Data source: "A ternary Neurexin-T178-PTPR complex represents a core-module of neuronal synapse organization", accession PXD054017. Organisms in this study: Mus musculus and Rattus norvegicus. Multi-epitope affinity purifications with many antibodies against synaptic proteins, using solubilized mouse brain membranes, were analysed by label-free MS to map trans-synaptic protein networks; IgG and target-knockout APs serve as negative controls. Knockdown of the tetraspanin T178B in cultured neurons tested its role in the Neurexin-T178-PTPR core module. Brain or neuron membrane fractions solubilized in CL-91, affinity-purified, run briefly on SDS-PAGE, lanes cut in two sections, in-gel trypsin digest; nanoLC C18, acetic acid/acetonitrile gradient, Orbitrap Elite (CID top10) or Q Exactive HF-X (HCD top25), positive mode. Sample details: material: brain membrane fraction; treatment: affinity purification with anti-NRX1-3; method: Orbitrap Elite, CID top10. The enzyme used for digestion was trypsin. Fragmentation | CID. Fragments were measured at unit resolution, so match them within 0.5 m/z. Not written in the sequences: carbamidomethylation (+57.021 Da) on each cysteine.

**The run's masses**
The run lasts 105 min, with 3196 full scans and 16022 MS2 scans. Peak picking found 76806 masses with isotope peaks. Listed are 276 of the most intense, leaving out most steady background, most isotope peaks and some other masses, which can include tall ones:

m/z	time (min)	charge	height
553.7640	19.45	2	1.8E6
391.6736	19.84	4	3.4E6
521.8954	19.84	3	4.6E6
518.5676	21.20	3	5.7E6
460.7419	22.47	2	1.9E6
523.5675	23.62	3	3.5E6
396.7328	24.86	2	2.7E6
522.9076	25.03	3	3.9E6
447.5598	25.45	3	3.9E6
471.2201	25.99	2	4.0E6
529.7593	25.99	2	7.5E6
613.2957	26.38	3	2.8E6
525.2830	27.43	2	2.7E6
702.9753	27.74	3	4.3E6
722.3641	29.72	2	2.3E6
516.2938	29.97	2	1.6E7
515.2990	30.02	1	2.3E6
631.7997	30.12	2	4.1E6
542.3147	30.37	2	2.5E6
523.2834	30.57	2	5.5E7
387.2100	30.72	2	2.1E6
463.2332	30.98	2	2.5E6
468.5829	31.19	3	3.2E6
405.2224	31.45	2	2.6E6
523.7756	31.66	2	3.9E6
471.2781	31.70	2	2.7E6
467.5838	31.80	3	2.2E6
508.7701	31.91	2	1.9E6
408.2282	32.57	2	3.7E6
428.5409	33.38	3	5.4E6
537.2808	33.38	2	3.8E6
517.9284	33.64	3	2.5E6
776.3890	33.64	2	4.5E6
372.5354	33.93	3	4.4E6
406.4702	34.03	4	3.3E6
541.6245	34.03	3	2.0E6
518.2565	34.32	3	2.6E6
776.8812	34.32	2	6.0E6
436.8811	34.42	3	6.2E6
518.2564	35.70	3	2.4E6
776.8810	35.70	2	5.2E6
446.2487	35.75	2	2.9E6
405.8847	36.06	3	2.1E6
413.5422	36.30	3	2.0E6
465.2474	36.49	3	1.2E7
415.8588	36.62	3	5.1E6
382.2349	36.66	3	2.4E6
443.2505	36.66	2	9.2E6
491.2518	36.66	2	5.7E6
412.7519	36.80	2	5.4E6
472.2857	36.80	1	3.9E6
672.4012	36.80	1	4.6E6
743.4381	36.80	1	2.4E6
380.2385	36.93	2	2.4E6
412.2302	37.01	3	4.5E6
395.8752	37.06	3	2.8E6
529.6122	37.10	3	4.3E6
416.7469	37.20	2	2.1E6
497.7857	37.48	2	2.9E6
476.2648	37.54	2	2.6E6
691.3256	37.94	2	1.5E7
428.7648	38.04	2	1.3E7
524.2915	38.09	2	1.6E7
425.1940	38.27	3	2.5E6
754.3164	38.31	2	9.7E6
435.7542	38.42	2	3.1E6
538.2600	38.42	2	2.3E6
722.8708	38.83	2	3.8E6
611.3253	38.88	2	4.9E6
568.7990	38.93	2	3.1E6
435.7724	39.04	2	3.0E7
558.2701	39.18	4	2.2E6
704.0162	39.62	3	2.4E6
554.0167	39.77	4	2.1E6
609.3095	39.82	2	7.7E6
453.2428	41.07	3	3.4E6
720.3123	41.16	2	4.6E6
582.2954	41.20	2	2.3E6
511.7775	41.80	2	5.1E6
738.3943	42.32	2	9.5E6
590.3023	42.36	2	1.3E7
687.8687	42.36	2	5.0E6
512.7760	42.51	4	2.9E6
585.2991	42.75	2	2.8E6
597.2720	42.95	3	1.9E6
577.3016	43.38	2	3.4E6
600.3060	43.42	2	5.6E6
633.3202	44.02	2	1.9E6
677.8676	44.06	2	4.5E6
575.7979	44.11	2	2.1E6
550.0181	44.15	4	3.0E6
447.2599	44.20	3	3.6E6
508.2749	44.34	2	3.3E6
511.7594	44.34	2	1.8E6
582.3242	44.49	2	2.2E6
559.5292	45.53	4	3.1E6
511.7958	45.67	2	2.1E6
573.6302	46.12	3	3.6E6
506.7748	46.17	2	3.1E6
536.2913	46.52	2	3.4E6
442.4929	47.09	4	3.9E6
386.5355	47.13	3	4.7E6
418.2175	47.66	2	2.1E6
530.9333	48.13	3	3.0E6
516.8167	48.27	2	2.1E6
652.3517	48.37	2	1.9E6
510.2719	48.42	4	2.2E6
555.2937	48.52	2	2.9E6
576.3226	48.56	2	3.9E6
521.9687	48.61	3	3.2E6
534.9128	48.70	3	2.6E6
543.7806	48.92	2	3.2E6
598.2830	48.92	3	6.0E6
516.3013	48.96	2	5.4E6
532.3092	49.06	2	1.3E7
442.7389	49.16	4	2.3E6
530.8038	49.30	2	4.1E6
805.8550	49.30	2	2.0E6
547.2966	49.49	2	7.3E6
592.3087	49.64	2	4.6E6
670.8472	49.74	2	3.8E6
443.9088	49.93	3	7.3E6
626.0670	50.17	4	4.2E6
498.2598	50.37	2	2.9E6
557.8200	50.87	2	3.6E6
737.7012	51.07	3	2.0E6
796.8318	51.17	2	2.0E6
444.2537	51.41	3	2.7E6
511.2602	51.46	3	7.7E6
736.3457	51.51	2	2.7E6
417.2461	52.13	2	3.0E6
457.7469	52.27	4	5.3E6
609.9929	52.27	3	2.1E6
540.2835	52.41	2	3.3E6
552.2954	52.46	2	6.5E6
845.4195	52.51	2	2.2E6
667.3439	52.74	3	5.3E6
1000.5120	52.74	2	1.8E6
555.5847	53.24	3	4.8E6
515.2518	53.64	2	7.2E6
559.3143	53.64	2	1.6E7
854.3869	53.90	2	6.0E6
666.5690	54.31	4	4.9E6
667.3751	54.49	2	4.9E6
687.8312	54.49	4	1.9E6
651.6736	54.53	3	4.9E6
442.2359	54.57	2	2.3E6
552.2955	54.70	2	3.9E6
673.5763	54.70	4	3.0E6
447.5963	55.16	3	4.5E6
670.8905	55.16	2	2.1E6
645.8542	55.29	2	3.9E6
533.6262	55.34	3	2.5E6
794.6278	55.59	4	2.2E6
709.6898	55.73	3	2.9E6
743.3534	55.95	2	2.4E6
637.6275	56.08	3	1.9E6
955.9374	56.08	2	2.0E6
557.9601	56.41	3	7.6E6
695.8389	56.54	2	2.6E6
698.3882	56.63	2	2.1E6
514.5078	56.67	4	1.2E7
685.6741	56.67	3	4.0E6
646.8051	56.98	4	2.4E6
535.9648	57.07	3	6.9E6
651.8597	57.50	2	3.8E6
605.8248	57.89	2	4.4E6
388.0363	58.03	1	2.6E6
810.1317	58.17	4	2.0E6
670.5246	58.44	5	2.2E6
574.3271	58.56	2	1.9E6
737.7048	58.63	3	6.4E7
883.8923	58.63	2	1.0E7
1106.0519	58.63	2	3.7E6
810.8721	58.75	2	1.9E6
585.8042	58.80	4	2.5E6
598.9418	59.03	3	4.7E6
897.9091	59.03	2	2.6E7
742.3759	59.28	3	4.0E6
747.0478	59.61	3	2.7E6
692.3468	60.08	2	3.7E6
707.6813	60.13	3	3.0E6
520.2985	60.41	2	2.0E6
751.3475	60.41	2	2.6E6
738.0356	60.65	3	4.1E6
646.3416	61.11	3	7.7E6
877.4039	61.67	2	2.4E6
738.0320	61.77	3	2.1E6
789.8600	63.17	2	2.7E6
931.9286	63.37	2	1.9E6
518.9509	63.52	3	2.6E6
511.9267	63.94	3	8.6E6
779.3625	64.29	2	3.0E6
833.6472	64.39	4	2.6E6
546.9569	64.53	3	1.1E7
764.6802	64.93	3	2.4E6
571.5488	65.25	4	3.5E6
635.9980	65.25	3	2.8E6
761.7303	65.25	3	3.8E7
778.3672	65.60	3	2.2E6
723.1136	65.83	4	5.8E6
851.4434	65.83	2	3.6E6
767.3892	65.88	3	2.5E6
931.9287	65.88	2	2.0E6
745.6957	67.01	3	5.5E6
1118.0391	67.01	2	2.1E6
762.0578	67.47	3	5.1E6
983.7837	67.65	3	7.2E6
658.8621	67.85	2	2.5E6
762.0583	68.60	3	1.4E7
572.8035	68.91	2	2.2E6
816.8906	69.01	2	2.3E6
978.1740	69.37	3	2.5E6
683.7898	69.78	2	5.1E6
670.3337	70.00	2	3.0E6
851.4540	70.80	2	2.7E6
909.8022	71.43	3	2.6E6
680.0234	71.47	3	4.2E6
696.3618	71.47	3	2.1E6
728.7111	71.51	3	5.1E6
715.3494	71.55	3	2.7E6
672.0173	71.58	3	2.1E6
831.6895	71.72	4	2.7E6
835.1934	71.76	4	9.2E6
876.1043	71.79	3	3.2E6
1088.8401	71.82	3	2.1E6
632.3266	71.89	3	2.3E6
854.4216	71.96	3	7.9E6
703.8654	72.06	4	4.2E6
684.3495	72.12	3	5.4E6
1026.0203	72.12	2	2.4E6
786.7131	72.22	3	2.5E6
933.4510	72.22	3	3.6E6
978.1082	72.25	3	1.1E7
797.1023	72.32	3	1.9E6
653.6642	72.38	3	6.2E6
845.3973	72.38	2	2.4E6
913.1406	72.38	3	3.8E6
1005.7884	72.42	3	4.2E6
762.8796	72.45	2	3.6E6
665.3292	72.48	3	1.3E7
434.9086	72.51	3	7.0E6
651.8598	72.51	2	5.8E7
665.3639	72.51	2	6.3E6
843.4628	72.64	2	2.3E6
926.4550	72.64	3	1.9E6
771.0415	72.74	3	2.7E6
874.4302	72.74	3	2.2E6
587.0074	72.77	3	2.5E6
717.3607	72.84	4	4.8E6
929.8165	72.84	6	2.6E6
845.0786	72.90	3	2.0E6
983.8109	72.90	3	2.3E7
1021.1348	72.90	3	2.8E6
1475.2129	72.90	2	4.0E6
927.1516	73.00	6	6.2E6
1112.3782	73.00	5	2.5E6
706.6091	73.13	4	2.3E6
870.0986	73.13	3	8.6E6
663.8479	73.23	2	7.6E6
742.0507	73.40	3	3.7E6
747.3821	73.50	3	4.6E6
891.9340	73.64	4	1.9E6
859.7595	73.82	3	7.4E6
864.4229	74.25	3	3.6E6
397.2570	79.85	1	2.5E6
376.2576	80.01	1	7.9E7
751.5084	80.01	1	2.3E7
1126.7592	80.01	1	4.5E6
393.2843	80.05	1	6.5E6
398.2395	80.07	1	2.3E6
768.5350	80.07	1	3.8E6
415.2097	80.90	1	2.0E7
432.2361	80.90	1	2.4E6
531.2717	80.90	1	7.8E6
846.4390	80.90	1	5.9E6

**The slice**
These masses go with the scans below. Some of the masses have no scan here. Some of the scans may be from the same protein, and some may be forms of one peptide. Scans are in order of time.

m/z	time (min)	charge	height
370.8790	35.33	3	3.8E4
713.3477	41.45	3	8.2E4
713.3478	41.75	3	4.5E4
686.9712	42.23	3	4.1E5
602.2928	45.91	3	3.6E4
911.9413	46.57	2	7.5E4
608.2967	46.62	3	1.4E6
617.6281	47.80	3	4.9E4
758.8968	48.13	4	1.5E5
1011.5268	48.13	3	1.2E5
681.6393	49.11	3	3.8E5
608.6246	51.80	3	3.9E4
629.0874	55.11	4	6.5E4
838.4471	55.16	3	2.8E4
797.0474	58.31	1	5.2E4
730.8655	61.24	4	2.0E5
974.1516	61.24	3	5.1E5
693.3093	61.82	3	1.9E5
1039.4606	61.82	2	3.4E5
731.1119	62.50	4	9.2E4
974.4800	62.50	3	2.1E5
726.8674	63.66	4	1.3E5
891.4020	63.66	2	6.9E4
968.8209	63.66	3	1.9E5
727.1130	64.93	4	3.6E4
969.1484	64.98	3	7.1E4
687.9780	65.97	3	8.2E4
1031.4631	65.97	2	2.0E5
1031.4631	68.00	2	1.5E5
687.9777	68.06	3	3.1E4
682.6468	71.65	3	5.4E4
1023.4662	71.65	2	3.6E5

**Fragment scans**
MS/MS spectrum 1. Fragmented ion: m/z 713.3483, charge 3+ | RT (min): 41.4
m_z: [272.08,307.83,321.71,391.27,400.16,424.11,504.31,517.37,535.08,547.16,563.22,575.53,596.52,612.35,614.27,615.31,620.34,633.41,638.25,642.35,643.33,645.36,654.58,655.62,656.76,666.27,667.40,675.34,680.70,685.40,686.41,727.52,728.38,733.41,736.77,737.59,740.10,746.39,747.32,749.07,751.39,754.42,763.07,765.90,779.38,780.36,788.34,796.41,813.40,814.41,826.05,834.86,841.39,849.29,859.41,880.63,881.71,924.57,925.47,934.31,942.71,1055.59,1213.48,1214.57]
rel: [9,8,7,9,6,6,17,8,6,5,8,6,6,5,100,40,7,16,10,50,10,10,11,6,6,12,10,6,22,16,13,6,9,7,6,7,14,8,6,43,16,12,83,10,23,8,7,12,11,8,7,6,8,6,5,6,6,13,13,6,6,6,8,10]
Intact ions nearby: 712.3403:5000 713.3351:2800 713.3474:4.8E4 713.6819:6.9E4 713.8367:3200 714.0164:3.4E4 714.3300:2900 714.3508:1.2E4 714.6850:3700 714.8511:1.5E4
Peptide call: (fo)-GPASEPVLTQTSEQAPSSAPR (unlikely, 30%); GPASEPVLT(fo)QTSEQAPSSAPR (unlikely, 20%); GPASEPVLTQTS(fo)EQAPSSAPR (unlikely, 15%); GPAS(fo)EPVLTQTSEQAPSSAPR (unlikely, 15%); something unlisted (unlikely, 20%)
Source protein: Receptor-type tyrosine-protein phosphatase delta (Ptprd, Q64487), if the peptide is right
Assigned peaks (top candidate): [(272.08, "y2"), (307.83, "y6++"), (517.37, "y5"), (614.27, "y6"), (615.31, "y6 13C"), (654.58, "b13-H2O++"), (666.27, "b7"), (680.70, "y13++"), (685.40, "y7"), (727.52, "b14++"), (736.77, "y14++"), (751.39, "a8"), (763.07, "b15++"), (779.38, "b8"), (780.36, "b8 13C"), (796.41, "y8-NH3"), (813.40, "y8"), (826.05, "y16-H2O++"), (834.86, "y16++")]

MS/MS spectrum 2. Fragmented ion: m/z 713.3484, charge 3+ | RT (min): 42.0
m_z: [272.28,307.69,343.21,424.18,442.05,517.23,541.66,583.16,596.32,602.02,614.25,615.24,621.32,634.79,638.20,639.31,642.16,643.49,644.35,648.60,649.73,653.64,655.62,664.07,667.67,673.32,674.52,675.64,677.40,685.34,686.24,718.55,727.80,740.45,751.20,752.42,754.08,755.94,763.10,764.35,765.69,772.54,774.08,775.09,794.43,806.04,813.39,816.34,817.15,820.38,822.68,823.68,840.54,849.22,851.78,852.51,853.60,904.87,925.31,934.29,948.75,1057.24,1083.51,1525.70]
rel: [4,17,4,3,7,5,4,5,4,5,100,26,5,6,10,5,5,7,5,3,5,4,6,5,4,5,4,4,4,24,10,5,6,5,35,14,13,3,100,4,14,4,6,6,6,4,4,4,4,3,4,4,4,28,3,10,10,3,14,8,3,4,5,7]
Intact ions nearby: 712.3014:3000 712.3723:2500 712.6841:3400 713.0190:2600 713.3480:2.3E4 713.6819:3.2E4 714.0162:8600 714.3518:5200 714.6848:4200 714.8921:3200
Peptide call: GPASEPVLTQTS(fo)EQAPSSAPR (likely, 75%); GPASEPVLTQT(fo)SEQAPSSAPR (unlikely, 15%); something unlisted (unlikely, 10%)
Source protein: Receptor-type tyrosine-protein phosphatase delta (Ptprd, Q64487)
Assigned peaks (top candidate): [(272.28, "y2"), (307.69, "y6++"), (424.18, "b5-H2O"), (442.05, "b5"), (517.23, "y5"), (596.32, "y6-H2O"), (614.25, "y6"), (615.24, "y6 13C"), (638.20, "b7"), (639.31, "b7 13C"), (685.34, "y7"), (686.24, "y7 13C"), (751.20, "b8 or y14++"), (754.08, "b15-H2O++"), (763.10, "b15++"), (813.39, "y8"), (849.22, "y16++"), (852.51, "b9"), (925.31, "y9-NH3 or b19-H2O++"), (934.29, "b19++")]

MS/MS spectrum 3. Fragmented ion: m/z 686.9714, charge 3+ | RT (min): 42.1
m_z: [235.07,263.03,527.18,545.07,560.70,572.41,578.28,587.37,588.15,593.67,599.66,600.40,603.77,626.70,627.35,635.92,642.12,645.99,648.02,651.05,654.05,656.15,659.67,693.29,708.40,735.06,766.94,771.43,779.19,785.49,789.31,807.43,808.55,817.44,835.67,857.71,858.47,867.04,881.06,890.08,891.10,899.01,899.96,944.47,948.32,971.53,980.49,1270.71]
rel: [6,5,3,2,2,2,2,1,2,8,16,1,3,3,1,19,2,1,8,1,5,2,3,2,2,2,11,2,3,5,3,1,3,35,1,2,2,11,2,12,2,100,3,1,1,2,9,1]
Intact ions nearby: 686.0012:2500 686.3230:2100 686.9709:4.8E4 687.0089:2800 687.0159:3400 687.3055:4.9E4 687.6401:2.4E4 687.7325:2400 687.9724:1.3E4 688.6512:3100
Peptide call: VYYTM(ox)DPTQHVNNWM(ox)K (confident, 98%)
Source protein: Receptor-type tyrosine-protein phosphatase delta (Ptprd, Q64487)
Assigned peaks: [(235.07, "a2"), (263.03, "b2"), (527.18, "b4"), (578.28, "y9-H2O++"), (593.67, "y14-H2O+++"), (599.66, "y14+++"), (635.92, "y10++"), (654.05, "y15+++"), (708.40, "y5"), (766.94, "y12++"), (808.55, "y13-H2O++"), (817.44, "y13++"), (890.08, "y14-H2O++"), (899.01, "y14++"), (980.49, "y15++")]

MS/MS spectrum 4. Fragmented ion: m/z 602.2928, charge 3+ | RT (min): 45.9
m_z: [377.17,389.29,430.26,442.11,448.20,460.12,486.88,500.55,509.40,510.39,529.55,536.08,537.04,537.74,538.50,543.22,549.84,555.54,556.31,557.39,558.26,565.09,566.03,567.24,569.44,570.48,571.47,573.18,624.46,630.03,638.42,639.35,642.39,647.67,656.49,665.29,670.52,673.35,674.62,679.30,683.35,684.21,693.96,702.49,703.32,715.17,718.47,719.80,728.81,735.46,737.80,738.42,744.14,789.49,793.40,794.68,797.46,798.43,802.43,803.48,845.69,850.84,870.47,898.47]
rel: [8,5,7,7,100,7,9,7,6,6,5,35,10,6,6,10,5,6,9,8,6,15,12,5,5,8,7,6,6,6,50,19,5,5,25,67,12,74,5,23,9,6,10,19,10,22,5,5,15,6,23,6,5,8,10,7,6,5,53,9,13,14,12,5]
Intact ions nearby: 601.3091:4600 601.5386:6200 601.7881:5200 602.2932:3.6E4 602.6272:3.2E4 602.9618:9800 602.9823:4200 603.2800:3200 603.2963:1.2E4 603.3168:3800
Peptide call: NSEEPYKEID(-h2o)GIATTR (likely, 70%); NSEEPYKE(-h2o)IDGIATTR (unlikely, 15%); something unlisted (unlikely, 15%)
Source protein: Receptor-type tyrosine-protein phosphatase delta (Ptprd, Q64487)
Assigned peaks (top candidate): [(377.17, "y3"), (430.26, "y4-H2O"), (448.20, "y4"), (460.12, "b4"), (543.22, "y10++ or y5-H2O"), (670.52, "b12-H2O++"), (673.35, "y12++"), (679.30, "b12++"), (715.17, "b13++ or y7"), (737.80, "y13++"), (802.43, "y14++")]

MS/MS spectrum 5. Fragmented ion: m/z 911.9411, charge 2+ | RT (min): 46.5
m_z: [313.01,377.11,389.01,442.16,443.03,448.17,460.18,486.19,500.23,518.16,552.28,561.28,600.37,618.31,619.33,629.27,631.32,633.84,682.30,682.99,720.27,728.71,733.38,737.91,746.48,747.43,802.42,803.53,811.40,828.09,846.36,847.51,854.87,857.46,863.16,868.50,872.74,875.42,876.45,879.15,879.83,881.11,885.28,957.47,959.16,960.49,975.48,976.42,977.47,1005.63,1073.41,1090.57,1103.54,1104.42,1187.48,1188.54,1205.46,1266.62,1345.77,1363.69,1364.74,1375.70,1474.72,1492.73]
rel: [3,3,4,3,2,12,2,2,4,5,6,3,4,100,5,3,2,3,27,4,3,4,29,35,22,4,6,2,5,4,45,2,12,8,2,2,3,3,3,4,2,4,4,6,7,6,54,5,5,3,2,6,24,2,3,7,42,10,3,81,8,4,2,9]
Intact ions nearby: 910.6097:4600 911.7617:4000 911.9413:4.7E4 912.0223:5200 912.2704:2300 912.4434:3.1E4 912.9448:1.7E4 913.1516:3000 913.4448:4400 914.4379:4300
Peptide call: NSEEPYKEIDGIATTR (confident, 99%)
Source protein: Receptor-type tyrosine-protein phosphatase delta (Ptprd, Q64487)
Assigned peaks: [(313.01, "b3-H2O"), (377.11, "y3"), (442.16, "b4-H2O"), (448.17, "y4"), (460.18, "b4"), (552.28, "y10++"), (561.28, "y5"), (600.37, "y6-H2O"), (618.31, "y6"), (619.33, "y6 13C"), (633.84, "y11++"), (682.30, "y12++"), (720.27, "b6"), (733.38, "y7"), (737.91, "y13-H2O++"), (811.40, "y14++"), (846.36, "y8"), (847.51, "y8 13C"), (854.87, "y15++"), (957.47, "y9-H2O"), (975.48, "y9"), (976.42, "y9 13C"), (1073.41, "b9-NH3"), (1090.57, "b9"), (1103.54, "y10"), (1104.42, "y10 13C"), (1187.48, "b10-H2O"), (1188.54, "b10-NH3"), (1205.46, "b10"), (1266.62, "y11"), (1345.77, "y12-H2O"), (1363.69, "y12"), (1364.74, "y12 13C"), (1375.70, "b12"), (1474.72, "y13-H2O"), (1492.73, "y13")]

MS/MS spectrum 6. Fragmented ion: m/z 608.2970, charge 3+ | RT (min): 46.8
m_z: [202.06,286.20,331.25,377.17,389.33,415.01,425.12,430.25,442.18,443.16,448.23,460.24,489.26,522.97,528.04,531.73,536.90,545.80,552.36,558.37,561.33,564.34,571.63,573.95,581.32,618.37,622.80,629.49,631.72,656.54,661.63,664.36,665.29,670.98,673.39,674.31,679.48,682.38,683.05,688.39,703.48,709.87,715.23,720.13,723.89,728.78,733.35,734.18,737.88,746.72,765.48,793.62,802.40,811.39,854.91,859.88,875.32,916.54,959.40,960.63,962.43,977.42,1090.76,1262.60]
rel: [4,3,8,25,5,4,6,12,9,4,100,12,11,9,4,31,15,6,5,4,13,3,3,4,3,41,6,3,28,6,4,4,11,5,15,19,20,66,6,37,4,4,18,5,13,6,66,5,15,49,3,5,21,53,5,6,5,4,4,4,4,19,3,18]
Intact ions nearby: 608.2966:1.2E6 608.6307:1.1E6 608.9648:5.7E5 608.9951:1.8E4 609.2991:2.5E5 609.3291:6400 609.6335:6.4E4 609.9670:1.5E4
The same neutral mass as scan 5, at another charge and at about the same time. Shared peaks include that scan's y4, y5, y6, y7, y10++, y12++, y14++ and y15++.
Peptide call: NSEEPYKEIDGIATTR (confident, 99%)
Source protein: Receptor-type tyrosine-protein phosphatase delta (Ptprd, Q64487)
Assigned peaks: [(202.06, "b2"), (331.25, "b3"), (377.17, "y3"), (430.25, "y4-H2O"), (442.18, "b4-H2O"), (448.23, "y4"), (460.24, "b4"), (489.26, "b8++"), (536.90, "b9-H2O++"), (545.80, "b9++"), (552.36, "y10++"), (561.33, "y5"), (618.37, "y6"), (622.80, "b11-H2O++"), (631.72, "b11++"), (673.39, "y12-H2O++"), (679.48, "b12-H2O++"), (682.38, "y12++"), (688.39, "b12++"), (720.13, "b6"), (723.89, "b13++"), (733.35, "y7"), (734.18, "y7 13C"), (737.88, "y13-H2O++"), (746.72, "y13++"), (765.48, "b14-H2O++"), (802.40, "y14-H2O++"), (811.39, "y14++"), (854.91, "y15++"), (959.40, "b8-H2O"), (977.42, "b8"), (1262.60, "b11")]

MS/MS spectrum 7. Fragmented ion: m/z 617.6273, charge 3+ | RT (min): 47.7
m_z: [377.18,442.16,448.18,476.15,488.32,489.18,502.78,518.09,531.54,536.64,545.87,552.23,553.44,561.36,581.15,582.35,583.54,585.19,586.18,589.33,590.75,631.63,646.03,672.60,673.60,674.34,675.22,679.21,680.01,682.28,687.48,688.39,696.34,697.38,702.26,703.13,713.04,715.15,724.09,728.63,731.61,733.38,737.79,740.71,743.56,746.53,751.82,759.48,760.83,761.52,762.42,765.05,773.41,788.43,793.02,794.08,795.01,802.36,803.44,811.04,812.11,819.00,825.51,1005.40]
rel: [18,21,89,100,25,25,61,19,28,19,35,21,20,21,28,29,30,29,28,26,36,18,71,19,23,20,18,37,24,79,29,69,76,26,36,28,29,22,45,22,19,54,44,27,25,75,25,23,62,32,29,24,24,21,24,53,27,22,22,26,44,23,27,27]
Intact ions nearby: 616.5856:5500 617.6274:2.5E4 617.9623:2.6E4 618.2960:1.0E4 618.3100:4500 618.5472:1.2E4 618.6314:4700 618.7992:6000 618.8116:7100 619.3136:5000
Peptide call: NS(fo)EEPYKEIDGIATTR (unlikely, 25%); (fo)-NSEEPYKEIDGIATTR (unlikely, 20%); NSEEPYK(fo)EIDGIATTR (unlikely, 10%); something unlisted (possible, 45%)
Source protein: Receptor-type tyrosine-protein phosphatase delta (Ptprd, Q64487), if the peptide is right
Assigned peaks (top candidate): [(377.18, "y3"), (448.18, "y4"), (488.32, "y9++ or b4"), (552.23, "y10++"), (561.36, "y5"), (585.19, "b5"), (646.03, "b11++"), (682.28, "y12++"), (702.26, "b12++"), (733.38, "y7"), (737.79, "b13++"), (788.43, "b14++"), (1005.40, "b8")]

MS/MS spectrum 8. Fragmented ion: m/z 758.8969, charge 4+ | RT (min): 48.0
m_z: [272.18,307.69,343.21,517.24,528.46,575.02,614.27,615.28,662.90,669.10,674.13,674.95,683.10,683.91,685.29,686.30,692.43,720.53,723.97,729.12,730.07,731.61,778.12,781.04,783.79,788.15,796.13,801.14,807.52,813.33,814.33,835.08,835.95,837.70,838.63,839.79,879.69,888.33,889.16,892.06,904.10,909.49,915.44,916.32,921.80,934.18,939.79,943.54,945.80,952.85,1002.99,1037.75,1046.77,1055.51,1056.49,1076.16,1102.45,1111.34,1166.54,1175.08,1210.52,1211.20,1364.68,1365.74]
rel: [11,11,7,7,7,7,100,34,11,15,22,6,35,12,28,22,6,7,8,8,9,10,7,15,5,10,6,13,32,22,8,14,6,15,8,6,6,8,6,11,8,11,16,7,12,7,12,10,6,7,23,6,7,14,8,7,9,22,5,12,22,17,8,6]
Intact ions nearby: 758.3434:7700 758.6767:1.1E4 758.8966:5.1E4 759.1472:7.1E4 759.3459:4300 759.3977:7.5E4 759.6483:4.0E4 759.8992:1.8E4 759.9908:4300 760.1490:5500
Peptide call: VVAVNNIGRGPASEPVLTQTSEQAPSSAPR (confident, 99%)
Source protein: Receptor-type tyrosine-protein phosphatase delta (Ptprd, Q64487)
Assigned peaks: [(272.18, "y2"), (307.69, "y6++"), (517.24, "y5"), (575.02, "b12++"), (614.27, "y6"), (615.28, "y6 13C"), (683.10, "b14++"), (685.29, "y7"), (692.43, "b7-H2O"), (731.61, "b15++"), (781.04, "b16++"), (813.33, "y8"), (814.33, "y8 13C"), (835.08, "y16++"), (837.70, "b17++"), (888.33, "b18++"), (921.80, "y27+++"), (1002.99, "b20++"), (1055.51, "y21++"), (1175.08, "b23++"), (1364.68, "b14"), (1365.74, "b14 13C")]

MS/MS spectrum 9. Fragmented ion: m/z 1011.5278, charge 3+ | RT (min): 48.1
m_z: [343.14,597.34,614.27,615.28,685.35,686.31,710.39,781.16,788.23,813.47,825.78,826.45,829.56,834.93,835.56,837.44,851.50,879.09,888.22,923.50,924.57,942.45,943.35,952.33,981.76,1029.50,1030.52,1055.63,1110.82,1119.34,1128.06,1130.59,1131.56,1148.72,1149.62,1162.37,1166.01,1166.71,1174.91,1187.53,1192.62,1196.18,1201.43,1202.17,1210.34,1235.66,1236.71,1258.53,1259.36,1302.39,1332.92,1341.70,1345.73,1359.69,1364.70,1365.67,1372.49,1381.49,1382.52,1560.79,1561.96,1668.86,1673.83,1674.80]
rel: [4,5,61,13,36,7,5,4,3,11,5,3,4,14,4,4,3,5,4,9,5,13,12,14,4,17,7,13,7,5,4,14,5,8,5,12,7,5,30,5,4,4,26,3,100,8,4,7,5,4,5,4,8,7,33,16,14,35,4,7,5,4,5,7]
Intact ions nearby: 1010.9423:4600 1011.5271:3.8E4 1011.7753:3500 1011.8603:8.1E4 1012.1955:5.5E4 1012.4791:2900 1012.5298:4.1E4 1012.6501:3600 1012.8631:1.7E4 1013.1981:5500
The same neutral mass as scan 8, in a different charge state and at about the same time. Shared peaks include scan 8's b17++, b18++, b23++, y6, y7, y8, y16++ and y21++.
Peptide call: VVAVNNIGRGPASEPVLTQTSEQAPSSAPR (confident, 99%)
Source protein: Receptor-type tyrosine-protein phosphatase delta (Ptprd, Q64487)
Assigned peaks: [(343.14, "y3"), (597.34, "b6"), (614.27, "y6"), (615.28, "y6 13C"), (685.35, "y7"), (686.31, "y7 13C"), (710.39, "b7"), (781.16, "b16++"), (813.47, "y8"), (834.93, "y16++"), (837.44, "b17++"), (879.09, "b18-H2O++"), (888.22, "b18++"), (923.50, "b9"), (924.57, "b9 13C"), (942.45, "y9"), (952.33, "b19++"), (1029.50, "y10"), (1030.52, "y10 13C"), (1055.63, "y21++"), (1110.82, "b22++"), (1130.59, "y11 or b12-H2O"), (1148.72, "b12"), (1149.62, "b12 13C"), (1162.37, "y23++"), (1174.91, "b23++"), (1201.43, "b24-H2O++ or b24-NH3++"), (1210.34, "b24++"), (1235.66, "b13"), (1236.71, "b13 13C"), (1302.39, "b26++"), (1332.92, "y26++"), (1341.70, "y13-H2O"), (1345.73, "b27++"), (1359.69, "y13"), (1364.70, "b14"), (1365.67, "b14 13C"), (1372.49, "b28-H2O++ or b28-NH3++"), (1381.49, "b28++"), (1560.79, "b16"), (1561.96, "b16 13C"), (1668.86, "y16"), (1673.83, "b17"), (1674.80, "b17 13C")]

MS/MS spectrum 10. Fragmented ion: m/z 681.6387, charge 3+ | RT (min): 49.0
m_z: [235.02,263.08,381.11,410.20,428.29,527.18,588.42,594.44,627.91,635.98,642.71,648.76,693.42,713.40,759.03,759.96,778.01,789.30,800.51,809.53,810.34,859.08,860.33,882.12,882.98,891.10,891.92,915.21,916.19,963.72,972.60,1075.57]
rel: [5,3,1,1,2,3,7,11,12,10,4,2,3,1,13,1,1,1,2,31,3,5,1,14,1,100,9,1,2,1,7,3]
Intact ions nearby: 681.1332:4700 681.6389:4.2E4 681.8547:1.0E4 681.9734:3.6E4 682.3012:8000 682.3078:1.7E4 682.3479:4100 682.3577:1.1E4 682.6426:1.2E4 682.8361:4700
Against scan 3, the neutral mass is about 16.00 Da lighter. Recurring here: that scan's b2, b4 and y10++. Moved by the same mass, divided by the ion's charge: scan 3's y12++ to 759.03, y13++ to 809.53, y14++ to 891.10, y15++ to 972.60, y15+++ to 648.76.
Peptide call: VYYTMDPTQHVNNWM(ox)K (likely, 65%); VYYTM(ox)DPTQHVNNWMK (unlikely, 25%)
Source protein: Receptor-type tyrosine-protein phosphatase delta (Ptprd, Q64487)
Assigned peaks (top candidate): [(235.02, "a2"), (263.08, "b2"), (527.18, "b4"), (594.44, "y14+++ or y4"), (635.98, "y10++"), (648.76, "y15+++"), (693.42, "y11++"), (759.03, "y12++"), (809.53, "y13++"), (882.12, "y14-H2O++"), (891.10, "y14++"), (972.60, "y15++")]

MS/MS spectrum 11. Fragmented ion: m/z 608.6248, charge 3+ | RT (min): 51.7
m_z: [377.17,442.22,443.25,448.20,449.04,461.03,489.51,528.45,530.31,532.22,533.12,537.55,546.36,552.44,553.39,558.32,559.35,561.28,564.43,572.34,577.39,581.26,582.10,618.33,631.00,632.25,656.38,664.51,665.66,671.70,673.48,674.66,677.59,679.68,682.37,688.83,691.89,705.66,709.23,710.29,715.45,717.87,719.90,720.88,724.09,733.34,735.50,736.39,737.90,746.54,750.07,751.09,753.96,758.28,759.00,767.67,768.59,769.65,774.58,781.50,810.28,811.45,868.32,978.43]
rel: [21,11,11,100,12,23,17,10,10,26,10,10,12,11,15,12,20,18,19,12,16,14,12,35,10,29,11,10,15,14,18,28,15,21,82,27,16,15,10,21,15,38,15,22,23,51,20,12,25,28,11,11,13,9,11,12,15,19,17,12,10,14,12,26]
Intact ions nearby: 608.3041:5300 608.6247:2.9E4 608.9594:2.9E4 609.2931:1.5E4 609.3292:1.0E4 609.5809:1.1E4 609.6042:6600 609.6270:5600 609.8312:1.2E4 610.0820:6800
Relative to scan 6, the neutral mass is about 0.98 Da heavier. The peaks in common include scan 6's y3, y4, y5, y6, y7, y10++, y12++ and y14++.
Peptide call: N(deam)SEEPYKEIDGIATTR (confident, 98%)
Source protein: Receptor-type tyrosine-protein phosphatase delta (Ptprd, Q64487)
Assigned peaks: [(377.17, "y3"), (448.20, "y4"), (449.04, "y4 13C"), (461.03, "b4"), (546.36, "b9++"), (552.44, "y10++"), (561.28, "y5"), (618.33, "y6"), (632.25, "b11++"), (682.37, "y12++"), (688.83, "b12++"), (733.34, "y7"), (811.45, "y14++"), (978.43, "b8")]

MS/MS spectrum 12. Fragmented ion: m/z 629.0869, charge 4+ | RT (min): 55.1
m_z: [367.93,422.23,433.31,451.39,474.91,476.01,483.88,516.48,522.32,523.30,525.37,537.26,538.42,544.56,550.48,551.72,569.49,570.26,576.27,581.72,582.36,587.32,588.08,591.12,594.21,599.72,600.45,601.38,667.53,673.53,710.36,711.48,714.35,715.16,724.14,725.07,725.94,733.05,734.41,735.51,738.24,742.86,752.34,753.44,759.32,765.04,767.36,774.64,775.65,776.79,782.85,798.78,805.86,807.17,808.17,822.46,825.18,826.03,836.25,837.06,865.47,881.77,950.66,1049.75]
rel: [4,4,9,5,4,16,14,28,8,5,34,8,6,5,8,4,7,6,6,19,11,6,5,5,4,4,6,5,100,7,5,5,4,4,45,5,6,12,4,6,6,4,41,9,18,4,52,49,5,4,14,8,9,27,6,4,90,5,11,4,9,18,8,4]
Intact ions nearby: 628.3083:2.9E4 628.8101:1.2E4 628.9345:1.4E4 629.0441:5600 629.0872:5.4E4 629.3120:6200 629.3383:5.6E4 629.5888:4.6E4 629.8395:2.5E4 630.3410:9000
Peptide call: HNVADSQITTIGNLVPQKTYSVK (confident, 99%)
Source protein: Receptor-type tyrosine-protein phosphatase delta (Ptprd, Q64487)
Assigned peaks: [(422.23, "b4"), (433.31, "b8++"), (476.01, "y8++"), (483.88, "b9++"), (525.37, "y9++"), (537.26, "b5"), (550.48, "y15+++"), (667.53, "y12++"), (724.14, "y13++"), (733.05, "b14++"), (752.34, "b7"), (753.44, "b7 13C"), (774.64, "y14++"), (782.85, "b15++"), (825.18, "y15++"), (865.47, "b8"), (881.77, "y16++"), (1049.75, "y9")]

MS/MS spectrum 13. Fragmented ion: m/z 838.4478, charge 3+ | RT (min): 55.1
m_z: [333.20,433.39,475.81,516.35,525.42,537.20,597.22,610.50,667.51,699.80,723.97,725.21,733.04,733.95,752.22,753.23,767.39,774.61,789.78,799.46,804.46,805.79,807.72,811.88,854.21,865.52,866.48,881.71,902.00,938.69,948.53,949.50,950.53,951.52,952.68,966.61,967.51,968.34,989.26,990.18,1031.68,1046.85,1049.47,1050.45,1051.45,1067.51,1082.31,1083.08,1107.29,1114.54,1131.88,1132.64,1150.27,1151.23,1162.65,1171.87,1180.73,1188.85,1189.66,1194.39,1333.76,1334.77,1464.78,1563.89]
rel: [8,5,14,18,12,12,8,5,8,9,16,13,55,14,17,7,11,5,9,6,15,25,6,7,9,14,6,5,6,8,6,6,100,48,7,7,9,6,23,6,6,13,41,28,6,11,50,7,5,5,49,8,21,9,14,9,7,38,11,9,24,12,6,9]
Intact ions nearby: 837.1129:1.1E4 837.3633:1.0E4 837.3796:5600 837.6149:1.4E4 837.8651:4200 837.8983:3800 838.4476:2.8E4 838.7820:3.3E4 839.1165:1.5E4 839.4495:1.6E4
Same neutral mass as scan 12, at another charge and at about the same time. Recurring here: that scan's b7, b8, b8++, b14++, y8++, y9, y14++ and y16++.
Peptide call: HNVADSQITTIGNLVPQKTYSVK (confident, 99%)
Source protein: Receptor-type tyrosine-protein phosphatase delta (Ptprd, Q64487)
Assigned peaks: [(333.20, "y3"), (433.39, "b8++"), (475.81, "y8++"), (525.42, "y9++ or b10-H2O++"), (537.20, "b5"), (597.22, "y5"), (610.50, "b12-H2O++"), (667.51, "y12++ or b13-H2O++"), (723.97, "y13++ or b14-H2O++"), (733.04, "b14++"), (752.22, "b7"), (753.23, "b7 13C"), (774.61, "y14++"), (789.78, "b22+++"), (865.52, "b8"), (866.48, "b8 13C"), (881.71, "y16++"), (948.53, "b9-H2O"), (950.53, "y8"), (951.52, "y8 13C"), (966.61, "b9"), (989.26, "y18++"), (1031.68, "y9-H2O"), (1046.85, "y19++"), (1049.47, "y9"), (1067.51, "b10"), (1082.31, "y20++"), (1131.88, "y21++"), (1162.65, "y10"), (1180.73, "b11"), (1188.85, "y22++"), (1333.76, "y12"), (1334.77, "y12 13C"), (1464.78, "b14"), (1563.89, "b15")]

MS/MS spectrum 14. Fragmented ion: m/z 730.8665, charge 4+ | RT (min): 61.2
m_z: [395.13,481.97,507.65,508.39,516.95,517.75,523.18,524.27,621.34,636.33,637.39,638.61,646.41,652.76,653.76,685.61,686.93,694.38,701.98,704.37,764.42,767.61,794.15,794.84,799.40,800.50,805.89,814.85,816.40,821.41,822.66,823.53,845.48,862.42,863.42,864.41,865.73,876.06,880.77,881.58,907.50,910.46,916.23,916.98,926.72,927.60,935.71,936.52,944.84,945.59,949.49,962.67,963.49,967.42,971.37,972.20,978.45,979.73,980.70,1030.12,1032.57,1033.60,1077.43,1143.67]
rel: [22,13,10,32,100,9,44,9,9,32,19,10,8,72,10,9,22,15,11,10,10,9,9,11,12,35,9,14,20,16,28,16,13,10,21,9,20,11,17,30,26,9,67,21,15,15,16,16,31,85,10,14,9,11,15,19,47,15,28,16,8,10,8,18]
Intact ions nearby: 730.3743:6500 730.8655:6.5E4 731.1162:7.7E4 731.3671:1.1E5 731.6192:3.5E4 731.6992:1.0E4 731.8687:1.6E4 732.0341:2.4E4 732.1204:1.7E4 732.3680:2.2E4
Peptide call: M(ox)LSSTTILVQWKEPEEPNGQIQGYR (confident, 99%)
Source protein: Receptor-type tyrosine-protein phosphatase delta (Ptprd, Q64487)
Assigned peaks: [(395.13, "y3"), (516.95, "y9++"), (523.18, "y4"), (524.27, "y4 13C"), (636.33, "y5"), (764.42, "y6"), (767.61, "b13++"), (816.40, "b14++"), (821.41, "y7"), (863.42, "b8"), (864.41, "b8 13C"), (916.23, "y15++"), (944.84, "b16++"), (1032.57, "y9")]

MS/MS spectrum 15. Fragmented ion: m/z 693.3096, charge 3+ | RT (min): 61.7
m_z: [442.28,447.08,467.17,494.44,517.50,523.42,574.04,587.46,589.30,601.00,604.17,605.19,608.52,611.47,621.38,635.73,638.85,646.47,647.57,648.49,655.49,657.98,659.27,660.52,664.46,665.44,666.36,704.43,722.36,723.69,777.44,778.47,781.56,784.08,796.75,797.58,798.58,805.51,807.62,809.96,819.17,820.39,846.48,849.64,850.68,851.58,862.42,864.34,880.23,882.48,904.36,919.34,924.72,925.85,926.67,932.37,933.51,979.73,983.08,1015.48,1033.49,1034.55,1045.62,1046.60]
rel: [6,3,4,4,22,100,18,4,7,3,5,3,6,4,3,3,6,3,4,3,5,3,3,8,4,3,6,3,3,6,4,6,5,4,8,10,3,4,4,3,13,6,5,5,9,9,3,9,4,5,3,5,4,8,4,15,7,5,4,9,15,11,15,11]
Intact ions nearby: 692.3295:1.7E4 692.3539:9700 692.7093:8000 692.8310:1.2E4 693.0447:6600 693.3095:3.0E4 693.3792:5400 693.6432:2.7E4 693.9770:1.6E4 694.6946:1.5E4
Peptide call: WM(ox)LGAEDLTPEDDM(ox)PIGR (probable, 90%)
Source protein: Receptor-type tyrosine-protein phosphatase delta (Ptprd, Q64487)
Assigned peaks: [(442.28, "y4"), (517.50, "b9++"), (523.42, "y9++"), (574.04, "y10++"), (589.30, "y5"), (864.34, "y16-NH3++ or y16-H2O++"), (932.37, "b8"), (933.51, "b8 13C"), (1015.48, "b9-H2O"), (1033.49, "b9"), (1034.55, "b9 13C")]

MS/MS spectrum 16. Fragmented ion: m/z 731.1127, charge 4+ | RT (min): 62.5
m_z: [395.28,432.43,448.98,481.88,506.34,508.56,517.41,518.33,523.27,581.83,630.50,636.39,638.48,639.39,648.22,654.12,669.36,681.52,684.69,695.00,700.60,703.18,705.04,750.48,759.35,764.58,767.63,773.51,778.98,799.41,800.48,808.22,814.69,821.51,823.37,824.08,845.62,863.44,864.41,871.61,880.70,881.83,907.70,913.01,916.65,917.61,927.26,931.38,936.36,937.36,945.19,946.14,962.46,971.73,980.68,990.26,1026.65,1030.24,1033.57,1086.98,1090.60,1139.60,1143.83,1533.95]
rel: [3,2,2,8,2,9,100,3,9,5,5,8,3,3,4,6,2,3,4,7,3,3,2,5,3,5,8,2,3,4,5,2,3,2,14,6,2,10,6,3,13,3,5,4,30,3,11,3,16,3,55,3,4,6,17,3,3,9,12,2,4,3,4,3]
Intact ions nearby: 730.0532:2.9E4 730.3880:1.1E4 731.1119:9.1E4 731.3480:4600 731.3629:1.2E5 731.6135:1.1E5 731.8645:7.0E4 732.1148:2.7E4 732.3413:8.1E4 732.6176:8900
Against scan 14, this peptide measures about 0.98 Da heavier. Shared peaks include that scan's b13++, b16++, y3, y4, y5, y7, y9++ and y15++.
Peptide call: M(ox)LSSTTILVQWKEPEEPN(deam)GQIQGYR (confident, 98%)
Source protein: Receptor-type tyrosine-protein phosphatase delta (Ptprd, Q64487)
Assigned peaks: [(395.28, "y3"), (517.41, "y9++"), (523.27, "y4"), (581.83, "y10++"), (636.39, "y5"), (695.00, "y12++"), (759.35, "y13++"), (767.63, "b13++"), (821.51, "y7"), (823.37, "y14++"), (863.44, "b8"), (864.41, "b8 13C"), (880.70, "b15++"), (916.65, "y15++"), (945.19, "b16++"), (962.46, "b9"), (980.68, "y16++"), (1030.24, "y17++"), (1033.57, "y9"), (1090.60, "b10"), (1533.95, "b13")]

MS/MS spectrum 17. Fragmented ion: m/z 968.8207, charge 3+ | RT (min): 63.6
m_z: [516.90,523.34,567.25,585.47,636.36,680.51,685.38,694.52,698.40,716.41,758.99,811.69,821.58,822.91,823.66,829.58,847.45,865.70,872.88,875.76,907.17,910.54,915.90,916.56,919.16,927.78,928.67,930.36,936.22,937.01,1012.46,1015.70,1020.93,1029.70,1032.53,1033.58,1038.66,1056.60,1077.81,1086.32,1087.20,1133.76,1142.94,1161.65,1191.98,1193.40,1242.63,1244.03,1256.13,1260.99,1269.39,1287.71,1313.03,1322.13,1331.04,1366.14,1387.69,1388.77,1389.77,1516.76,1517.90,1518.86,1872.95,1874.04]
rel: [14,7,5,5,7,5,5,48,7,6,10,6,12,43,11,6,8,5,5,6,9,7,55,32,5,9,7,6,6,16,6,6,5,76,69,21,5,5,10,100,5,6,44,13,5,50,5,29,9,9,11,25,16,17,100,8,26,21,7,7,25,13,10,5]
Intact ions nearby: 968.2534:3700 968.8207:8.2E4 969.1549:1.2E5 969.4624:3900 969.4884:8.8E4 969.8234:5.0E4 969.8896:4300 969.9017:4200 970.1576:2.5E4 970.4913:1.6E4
Compared with scan 14, the neutral mass is about 16.00 Da lighter. Recurring here: that scan's y4, y5, y7, y9, y9++ and y15++. Shifted by that mass, divided by the ion's charge: that scan's b8 to 847.45, b16++ to 937.01.
Peptide call: MLSSTTILVQWKEPEEPNGQIQGYR (confident, 99%)
Source protein: Receptor-type tyrosine-protein phosphatase delta (Ptprd, Q64487)
Assigned peaks: [(516.90, "y9++"), (523.34, "y4"), (636.36, "y5"), (685.38, "y12-H2O++"), (694.52, "y12++"), (716.41, "b7-H2O"), (758.99, "y13++"), (821.58, "y7"), (822.91, "y14++"), (847.45, "b8"), (907.17, "y15-H2O++"), (915.90, "y15++"), (937.01, "b16++"), (1029.70, "y17++"), (1032.53, "y9"), (1033.58, "y9 13C"), (1056.60, "b10-H2O"), (1086.32, "y18++"), (1133.76, "y19-H2O++"), (1142.94, "y19++"), (1161.65, "y10"), (1193.40, "y20++"), (1242.63, "b11-H2O"), (1244.03, "y21++"), (1256.13, "b22++"), (1331.04, "y23++"), (1366.14, "b24++"), (1387.69, "y12"), (1516.76, "y13"), (1517.90, "b13"), (1518.86, "b13 13C"), (1872.95, "b16"), (1874.04, "b16 13C")]

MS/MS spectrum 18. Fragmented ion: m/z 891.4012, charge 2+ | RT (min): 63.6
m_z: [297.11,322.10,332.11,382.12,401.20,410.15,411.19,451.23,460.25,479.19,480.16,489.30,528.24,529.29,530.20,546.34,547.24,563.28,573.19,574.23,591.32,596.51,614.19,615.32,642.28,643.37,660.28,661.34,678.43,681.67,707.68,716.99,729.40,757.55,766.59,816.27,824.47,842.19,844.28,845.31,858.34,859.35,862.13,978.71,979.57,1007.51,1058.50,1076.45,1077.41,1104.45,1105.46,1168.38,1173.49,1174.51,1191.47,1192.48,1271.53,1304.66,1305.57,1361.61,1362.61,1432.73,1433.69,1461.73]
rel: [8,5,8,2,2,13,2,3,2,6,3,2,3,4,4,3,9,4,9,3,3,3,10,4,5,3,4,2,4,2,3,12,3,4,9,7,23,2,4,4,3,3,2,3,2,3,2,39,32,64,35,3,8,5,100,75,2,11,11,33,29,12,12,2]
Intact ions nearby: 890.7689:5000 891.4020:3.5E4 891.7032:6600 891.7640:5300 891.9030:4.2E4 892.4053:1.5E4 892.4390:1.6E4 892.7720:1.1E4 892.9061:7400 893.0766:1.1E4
Peptide call: YSVAGLSPYS(fo)DYEFR (probable, 85%); something unlisted (unlikely, 15%)
Source protein: Receptor-type tyrosine-protein phosphatase delta (Ptprd, Q64487)
Assigned peaks: [(332.11, "b3-H2O"), (451.23, "y3"), (460.25, "b5-H2O"), (563.28, "a6"), (573.19, "b6-H2O"), (574.23, "b6-H2O 13C"), (591.32, "b6"), (614.19, "y4"), (615.32, "y4 13C"), (660.28, "b7-H2O"), (661.34, "b7-H2O 13C"), (678.43, "b7"), (716.99, "y12++"), (729.40, "y5"), (766.59, "y13++"), (844.28, "y6"), (1007.51, "y7"), (1104.45, "y8"), (1105.46, "y8 13C"), (1168.38, "b11"), (1173.49, "y9-H2O"), (1191.47, "y9"), (1192.48, "y9 13C"), (1304.66, "y10"), (1361.61, "y11"), (1362.61, "y11 13C"), (1432.73, "y12"), (1433.69, "y12 13C")]

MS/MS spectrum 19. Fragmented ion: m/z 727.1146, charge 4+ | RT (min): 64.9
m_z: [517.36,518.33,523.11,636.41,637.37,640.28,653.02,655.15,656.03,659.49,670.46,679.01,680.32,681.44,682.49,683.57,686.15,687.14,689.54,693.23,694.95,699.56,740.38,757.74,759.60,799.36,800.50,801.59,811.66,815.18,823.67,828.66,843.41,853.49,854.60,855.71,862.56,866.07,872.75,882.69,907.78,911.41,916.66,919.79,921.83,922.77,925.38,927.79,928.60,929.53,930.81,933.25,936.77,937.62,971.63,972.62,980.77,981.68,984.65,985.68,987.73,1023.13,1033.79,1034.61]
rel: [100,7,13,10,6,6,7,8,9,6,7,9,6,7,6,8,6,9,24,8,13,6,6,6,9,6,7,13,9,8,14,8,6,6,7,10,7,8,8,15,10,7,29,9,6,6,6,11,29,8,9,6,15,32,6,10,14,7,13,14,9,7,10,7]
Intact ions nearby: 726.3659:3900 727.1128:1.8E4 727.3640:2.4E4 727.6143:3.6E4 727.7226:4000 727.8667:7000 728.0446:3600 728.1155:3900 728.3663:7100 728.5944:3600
Against scan 16, the neutral mass is about 15.99 Da lighter. Recurring here: that scan's y5, y9, y9++, y14++, y15++ and y16++.
Peptide call: MLSSTTILVQWKEPEEPN(deam)GQIQGYR (probable, 85%); MLSSTTILVQWKEPEEPNGQ(deam)IQGYR (unlikely, 10%)
Source protein: Receptor-type tyrosine-protein phosphatase delta (Ptprd, Q64487)
Assigned peaks (top candidate): [(517.36, "y9++"), (636.41, "y5"), (694.95, "y12++ or b12++"), (759.60, "y13++ or b13++"), (823.67, "y14++"), (916.66, "y15++"), (936.77, "y8"), (980.77, "y16++"), (985.68, "b17++"), (1033.79, "y9"), (1034.61, "y9 13C")]

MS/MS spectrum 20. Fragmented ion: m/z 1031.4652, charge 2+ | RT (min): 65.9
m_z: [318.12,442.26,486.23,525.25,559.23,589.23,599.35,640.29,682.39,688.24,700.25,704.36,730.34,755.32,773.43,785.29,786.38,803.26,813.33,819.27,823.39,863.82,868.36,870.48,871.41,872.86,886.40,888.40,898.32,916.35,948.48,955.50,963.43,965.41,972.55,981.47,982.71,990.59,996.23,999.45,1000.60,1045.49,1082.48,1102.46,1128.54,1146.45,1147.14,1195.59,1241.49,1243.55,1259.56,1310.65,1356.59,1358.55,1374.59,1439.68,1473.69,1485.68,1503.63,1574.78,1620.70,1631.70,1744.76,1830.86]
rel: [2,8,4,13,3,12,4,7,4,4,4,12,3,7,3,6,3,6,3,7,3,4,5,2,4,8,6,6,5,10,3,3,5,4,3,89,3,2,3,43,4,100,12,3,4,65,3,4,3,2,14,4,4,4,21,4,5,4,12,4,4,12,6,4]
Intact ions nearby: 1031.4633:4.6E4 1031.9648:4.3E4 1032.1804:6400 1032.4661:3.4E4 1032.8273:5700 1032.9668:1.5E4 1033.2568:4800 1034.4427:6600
Relative to scan 15, this peptide measures about 15.99 Da lighter. Recurring here: scan 15's y4 and y5. Moved by the same mass: that scan's b8 to 916.35.
Peptide call: WMLGAEDLTPEDDM(ox)PIGR (confident, 99%)
Source protein: Receptor-type tyrosine-protein phosphatase delta (Ptprd, Q64487)
Assigned peaks: [(318.12, "b2"), (442.26, "y4"), (559.23, "b5"), (589.23, "y5"), (688.24, "b6"), (704.36, "y6"), (785.29, "b7-H2O"), (786.38, "b7-H2O 13C"), (803.26, "b7"), (819.27, "y7"), (872.86, "y16++"), (888.40, "a8"), (898.32, "b8-H2O"), (916.35, "b8"), (948.48, "y8"), (999.45, "b9-H2O"), (1000.60, "b9-H2O 13C"), (1045.49, "y9"), (1128.54, "y10-H2O"), (1146.45, "y10"), (1241.49, "y11-H2O"), (1243.55, "b11"), (1259.56, "y11"), (1356.59, "y12-H2O"), (1358.55, "b12"), (1374.59, "y12"), (1473.69, "b13"), (1485.68, "y13-H2O"), (1503.63, "y13"), (1574.78, "y14"), (1620.70, "b14"), (1631.70, "y15"), (1744.76, "y16"), (1830.86, "b16")]

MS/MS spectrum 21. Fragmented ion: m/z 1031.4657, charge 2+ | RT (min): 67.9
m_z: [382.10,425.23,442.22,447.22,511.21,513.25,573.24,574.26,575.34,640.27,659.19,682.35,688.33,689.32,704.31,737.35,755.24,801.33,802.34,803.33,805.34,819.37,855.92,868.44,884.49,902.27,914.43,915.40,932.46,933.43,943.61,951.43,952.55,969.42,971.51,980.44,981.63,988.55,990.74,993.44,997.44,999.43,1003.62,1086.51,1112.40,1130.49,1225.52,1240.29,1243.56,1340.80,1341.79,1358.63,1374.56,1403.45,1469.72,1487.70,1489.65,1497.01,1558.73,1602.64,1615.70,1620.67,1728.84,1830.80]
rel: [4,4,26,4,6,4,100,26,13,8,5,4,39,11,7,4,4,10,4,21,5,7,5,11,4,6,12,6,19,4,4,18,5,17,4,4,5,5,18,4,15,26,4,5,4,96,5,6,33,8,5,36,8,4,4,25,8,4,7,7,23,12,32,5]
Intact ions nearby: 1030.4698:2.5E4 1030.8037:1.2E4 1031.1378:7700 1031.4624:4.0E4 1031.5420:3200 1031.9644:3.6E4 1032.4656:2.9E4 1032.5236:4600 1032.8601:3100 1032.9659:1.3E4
Same precursor as scan 20, but 2 min later. A modification may sit on another residue here, which would move the fragments between the two sites. The peaks in common include that scan's b14, b16 and y4.
Peptide call: WM(ox)LGAEDLTPEDDMPIGR (probable, 95%)
Source protein: Receptor-type tyrosine-protein phosphatase delta (Ptprd, Q64487)
Assigned peaks: [(425.23, "y4-NH3"), (442.22, "y4"), (447.22, "b3"), (573.24, "y5"), (574.26, "y5 13C"), (688.33, "y6"), (689.32, "y6 13C"), (704.31, "b6"), (801.33, "b7-H2O"), (803.33, "y7"), (819.37, "b7"), (855.92, "y16-H2O++"), (914.43, "b8-H2O or y8-H2O"), (932.46, "y8 or b8"), (1130.49, "y10"), (1225.52, "y11-H2O"), (1243.56, "y11"), (1358.63, "y12"), (1374.56, "b12"), (1469.72, "y13-H2O"), (1487.70, "y13"), (1489.65, "b13"), (1558.73, "y14"), (1602.64, "b14-H2O"), (1615.70, "y15"), (1620.67, "b14"), (1728.84, "y16"), (1830.80, "b16")]

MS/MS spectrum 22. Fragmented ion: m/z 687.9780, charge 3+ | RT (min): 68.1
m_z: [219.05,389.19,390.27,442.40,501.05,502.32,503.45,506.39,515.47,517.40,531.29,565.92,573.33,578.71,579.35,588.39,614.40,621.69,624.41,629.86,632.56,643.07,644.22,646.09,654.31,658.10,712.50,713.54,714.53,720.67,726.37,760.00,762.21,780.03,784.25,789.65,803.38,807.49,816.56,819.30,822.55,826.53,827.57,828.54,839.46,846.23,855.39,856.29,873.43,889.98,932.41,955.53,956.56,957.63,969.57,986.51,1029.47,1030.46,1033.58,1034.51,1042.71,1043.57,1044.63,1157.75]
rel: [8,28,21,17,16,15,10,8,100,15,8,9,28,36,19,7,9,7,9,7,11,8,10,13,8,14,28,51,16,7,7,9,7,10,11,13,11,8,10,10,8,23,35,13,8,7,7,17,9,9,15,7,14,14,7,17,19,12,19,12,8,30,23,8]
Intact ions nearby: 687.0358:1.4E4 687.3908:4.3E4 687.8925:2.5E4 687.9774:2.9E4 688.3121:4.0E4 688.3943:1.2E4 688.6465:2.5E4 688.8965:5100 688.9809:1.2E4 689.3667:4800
The same neutral mass as scan 21, in a different charge state and at about the same time. The peaks in common include scan 21's b7, y4, y5 and y7.
Peptide call: WM(ox)LGAEDLTPEDDMPIGR (probable, 90%)
Source protein: Receptor-type tyrosine-protein phosphatase delta (Ptprd, Q64487)
Assigned peaks: [(442.40, "y4"), (506.39, "y9-H2O++"), (515.47, "y9++"), (517.40, "b9++"), (565.92, "y10++ or b10++"), (573.33, "y5"), (780.03, "y14++"), (803.38, "y7"), (819.30, "b7"), (932.41, "y8 or b8"), (1029.47, "y9"), (1030.46, "y9 13C"), (1033.58, "b9"), (1034.51, "b9 13C")]

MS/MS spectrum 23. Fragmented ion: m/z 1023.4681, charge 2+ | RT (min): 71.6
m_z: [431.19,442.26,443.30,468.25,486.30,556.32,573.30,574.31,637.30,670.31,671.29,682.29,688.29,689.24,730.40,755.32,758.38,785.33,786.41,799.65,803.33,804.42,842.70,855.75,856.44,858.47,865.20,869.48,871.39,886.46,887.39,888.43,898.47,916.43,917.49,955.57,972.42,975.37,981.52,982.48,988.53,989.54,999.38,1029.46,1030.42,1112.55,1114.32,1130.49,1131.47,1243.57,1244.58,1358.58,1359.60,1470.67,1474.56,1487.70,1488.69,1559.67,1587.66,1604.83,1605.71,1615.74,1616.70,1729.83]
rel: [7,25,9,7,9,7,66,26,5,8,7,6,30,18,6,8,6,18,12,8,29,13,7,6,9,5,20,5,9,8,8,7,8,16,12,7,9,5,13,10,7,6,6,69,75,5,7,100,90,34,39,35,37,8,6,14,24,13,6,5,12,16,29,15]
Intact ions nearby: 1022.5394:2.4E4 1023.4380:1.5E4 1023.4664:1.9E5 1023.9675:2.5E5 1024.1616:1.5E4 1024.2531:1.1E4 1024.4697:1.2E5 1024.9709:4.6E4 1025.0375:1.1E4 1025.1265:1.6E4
Compared with scan 22, this peptide measures about 15.99 Da lighter. Recurring here: that scan's y4, y5 and y9.
Peptide call: WMLGAEDLTPEDDMPIGR (confident, 99%)
Source protein: Receptor-type tyrosine-protein phosphatase delta (Ptprd, Q64487)
Assigned peaks: [(431.19, "b3"), (442.26, "y4"), (443.30, "y4 13C"), (556.32, "y5-NH3"), (573.30, "y5"), (574.31, "y5 13C"), (670.31, "b6-H2O or y6-H2O"), (688.29, "y6 or b6"), (785.33, "b7-H2O or y7-H2O"), (803.33, "b7 or y7"), (865.20, "y16++"), (898.47, "b8-H2O"), (916.43, "b8"), (917.49, "b8 13C"), (999.38, "b9-H2O"), (1029.46, "y9"), (1112.55, "y10-H2O"), (1130.49, "y10"), (1131.47, "y10 13C"), (1243.57, "y11"), (1358.58, "y12"), (1359.60, "y12 13C"), (1470.67, "y13-NH3"), (1487.70, "y13"), (1587.66, "b14-NH3"), (1604.83, "b14"), (1615.74, "y15")]

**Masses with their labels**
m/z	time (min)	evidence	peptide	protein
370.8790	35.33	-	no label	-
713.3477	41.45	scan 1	(fo)-GPASEPVLTQTSEQAPSSAPR (only a guess)	Ptprd, if the peptide is right
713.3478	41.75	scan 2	GPASEPVLTQTS(fo)EQAPSSAPR (site uncertain)	Ptprd
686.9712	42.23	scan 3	VYYTM(ox)DPTQHVNNWM(ox)K	Ptprd
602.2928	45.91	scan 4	NSEEPYKEID(-h2o)GIATTR (site uncertain)	Ptprd
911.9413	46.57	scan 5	NSEEPYKEIDGIATTR	Ptprd
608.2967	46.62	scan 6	NSEEPYKEIDGIATTR	Ptprd
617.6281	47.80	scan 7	NS(fo)EEPYKEIDGIATTR (only a guess)	Ptprd, if the peptide is right
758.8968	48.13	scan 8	VVAVNNIGRGPASEPVLTQTSEQAPSSAPR	Ptprd
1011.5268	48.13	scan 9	VVAVNNIGRGPASEPVLTQTSEQAPSSAPR	Ptprd
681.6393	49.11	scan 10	VYYTMDPTQHVNNWM(ox)K (site uncertain)	Ptprd
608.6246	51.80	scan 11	N(deam)SEEPYKEIDGIATTR	Ptprd
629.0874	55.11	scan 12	HNVADSQITTIGNLVPQKTYSVK	Ptprd
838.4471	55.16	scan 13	HNVADSQITTIGNLVPQKTYSVK	Ptprd
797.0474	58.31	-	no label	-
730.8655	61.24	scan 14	M(ox)LSSTTILVQWKEPEEPNGQIQGYR	Ptprd
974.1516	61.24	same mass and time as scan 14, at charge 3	M(ox)LSSTTILVQWKEPEEPNGQIQGYR	Ptprd
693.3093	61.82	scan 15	WM(ox)LGAEDLTPEDDM(ox)PIGR	Ptprd
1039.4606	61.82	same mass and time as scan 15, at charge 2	WM(ox)LGAEDLTPEDDM(ox)PIGR	Ptprd
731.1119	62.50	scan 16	M(ox)LSSTTILVQWKEPEEPN(deam)GQIQGYR	Ptprd
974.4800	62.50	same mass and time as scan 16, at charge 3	M(ox)LSSTTILVQWKEPEEPN(deam)GQIQGYR	Ptprd
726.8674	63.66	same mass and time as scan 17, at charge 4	MLSSTTILVQWKEPEEPNGQIQGYR	Ptprd
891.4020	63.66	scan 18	YSVAGLSPYS(fo)DYEFR	Ptprd
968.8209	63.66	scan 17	MLSSTTILVQWKEPEEPNGQIQGYR	Ptprd
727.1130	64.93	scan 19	MLSSTTILVQWKEPEEPN(deam)GQIQGYR (site uncertain)	Ptprd
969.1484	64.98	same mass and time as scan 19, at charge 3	MLSSTTILVQWKEPEEPN(deam)GQIQGYR (site uncertain)	Ptprd
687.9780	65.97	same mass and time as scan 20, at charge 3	WMLGAEDLTPEDDM(ox)PIGR	Ptprd
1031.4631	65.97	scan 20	WMLGAEDLTPEDDM(ox)PIGR	Ptprd
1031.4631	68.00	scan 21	WM(ox)LGAEDLTPEDDMPIGR	Ptprd
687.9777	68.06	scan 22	WM(ox)LGAEDLTPEDDMPIGR	Ptprd
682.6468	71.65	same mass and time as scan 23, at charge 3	WMLGAEDLTPEDDMPIGR	Ptprd
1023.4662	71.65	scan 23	WMLGAEDLTPEDDMPIGR	Ptprd

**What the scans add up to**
- Scans 2, 3, 4, 5, 6, 8, 9, 10, 11, 12, 13, 14, 15, 16, 17, 18, 19, 20, 21, 22 and 23: 8 peptides of Receptor-type tyrosine-protein phosphatase delta (Ptprd, Q64487). These scans cover residues 269-286, 362-422 and 428-491 of its 1912 residues. Scans 1 and 7 may belong here too.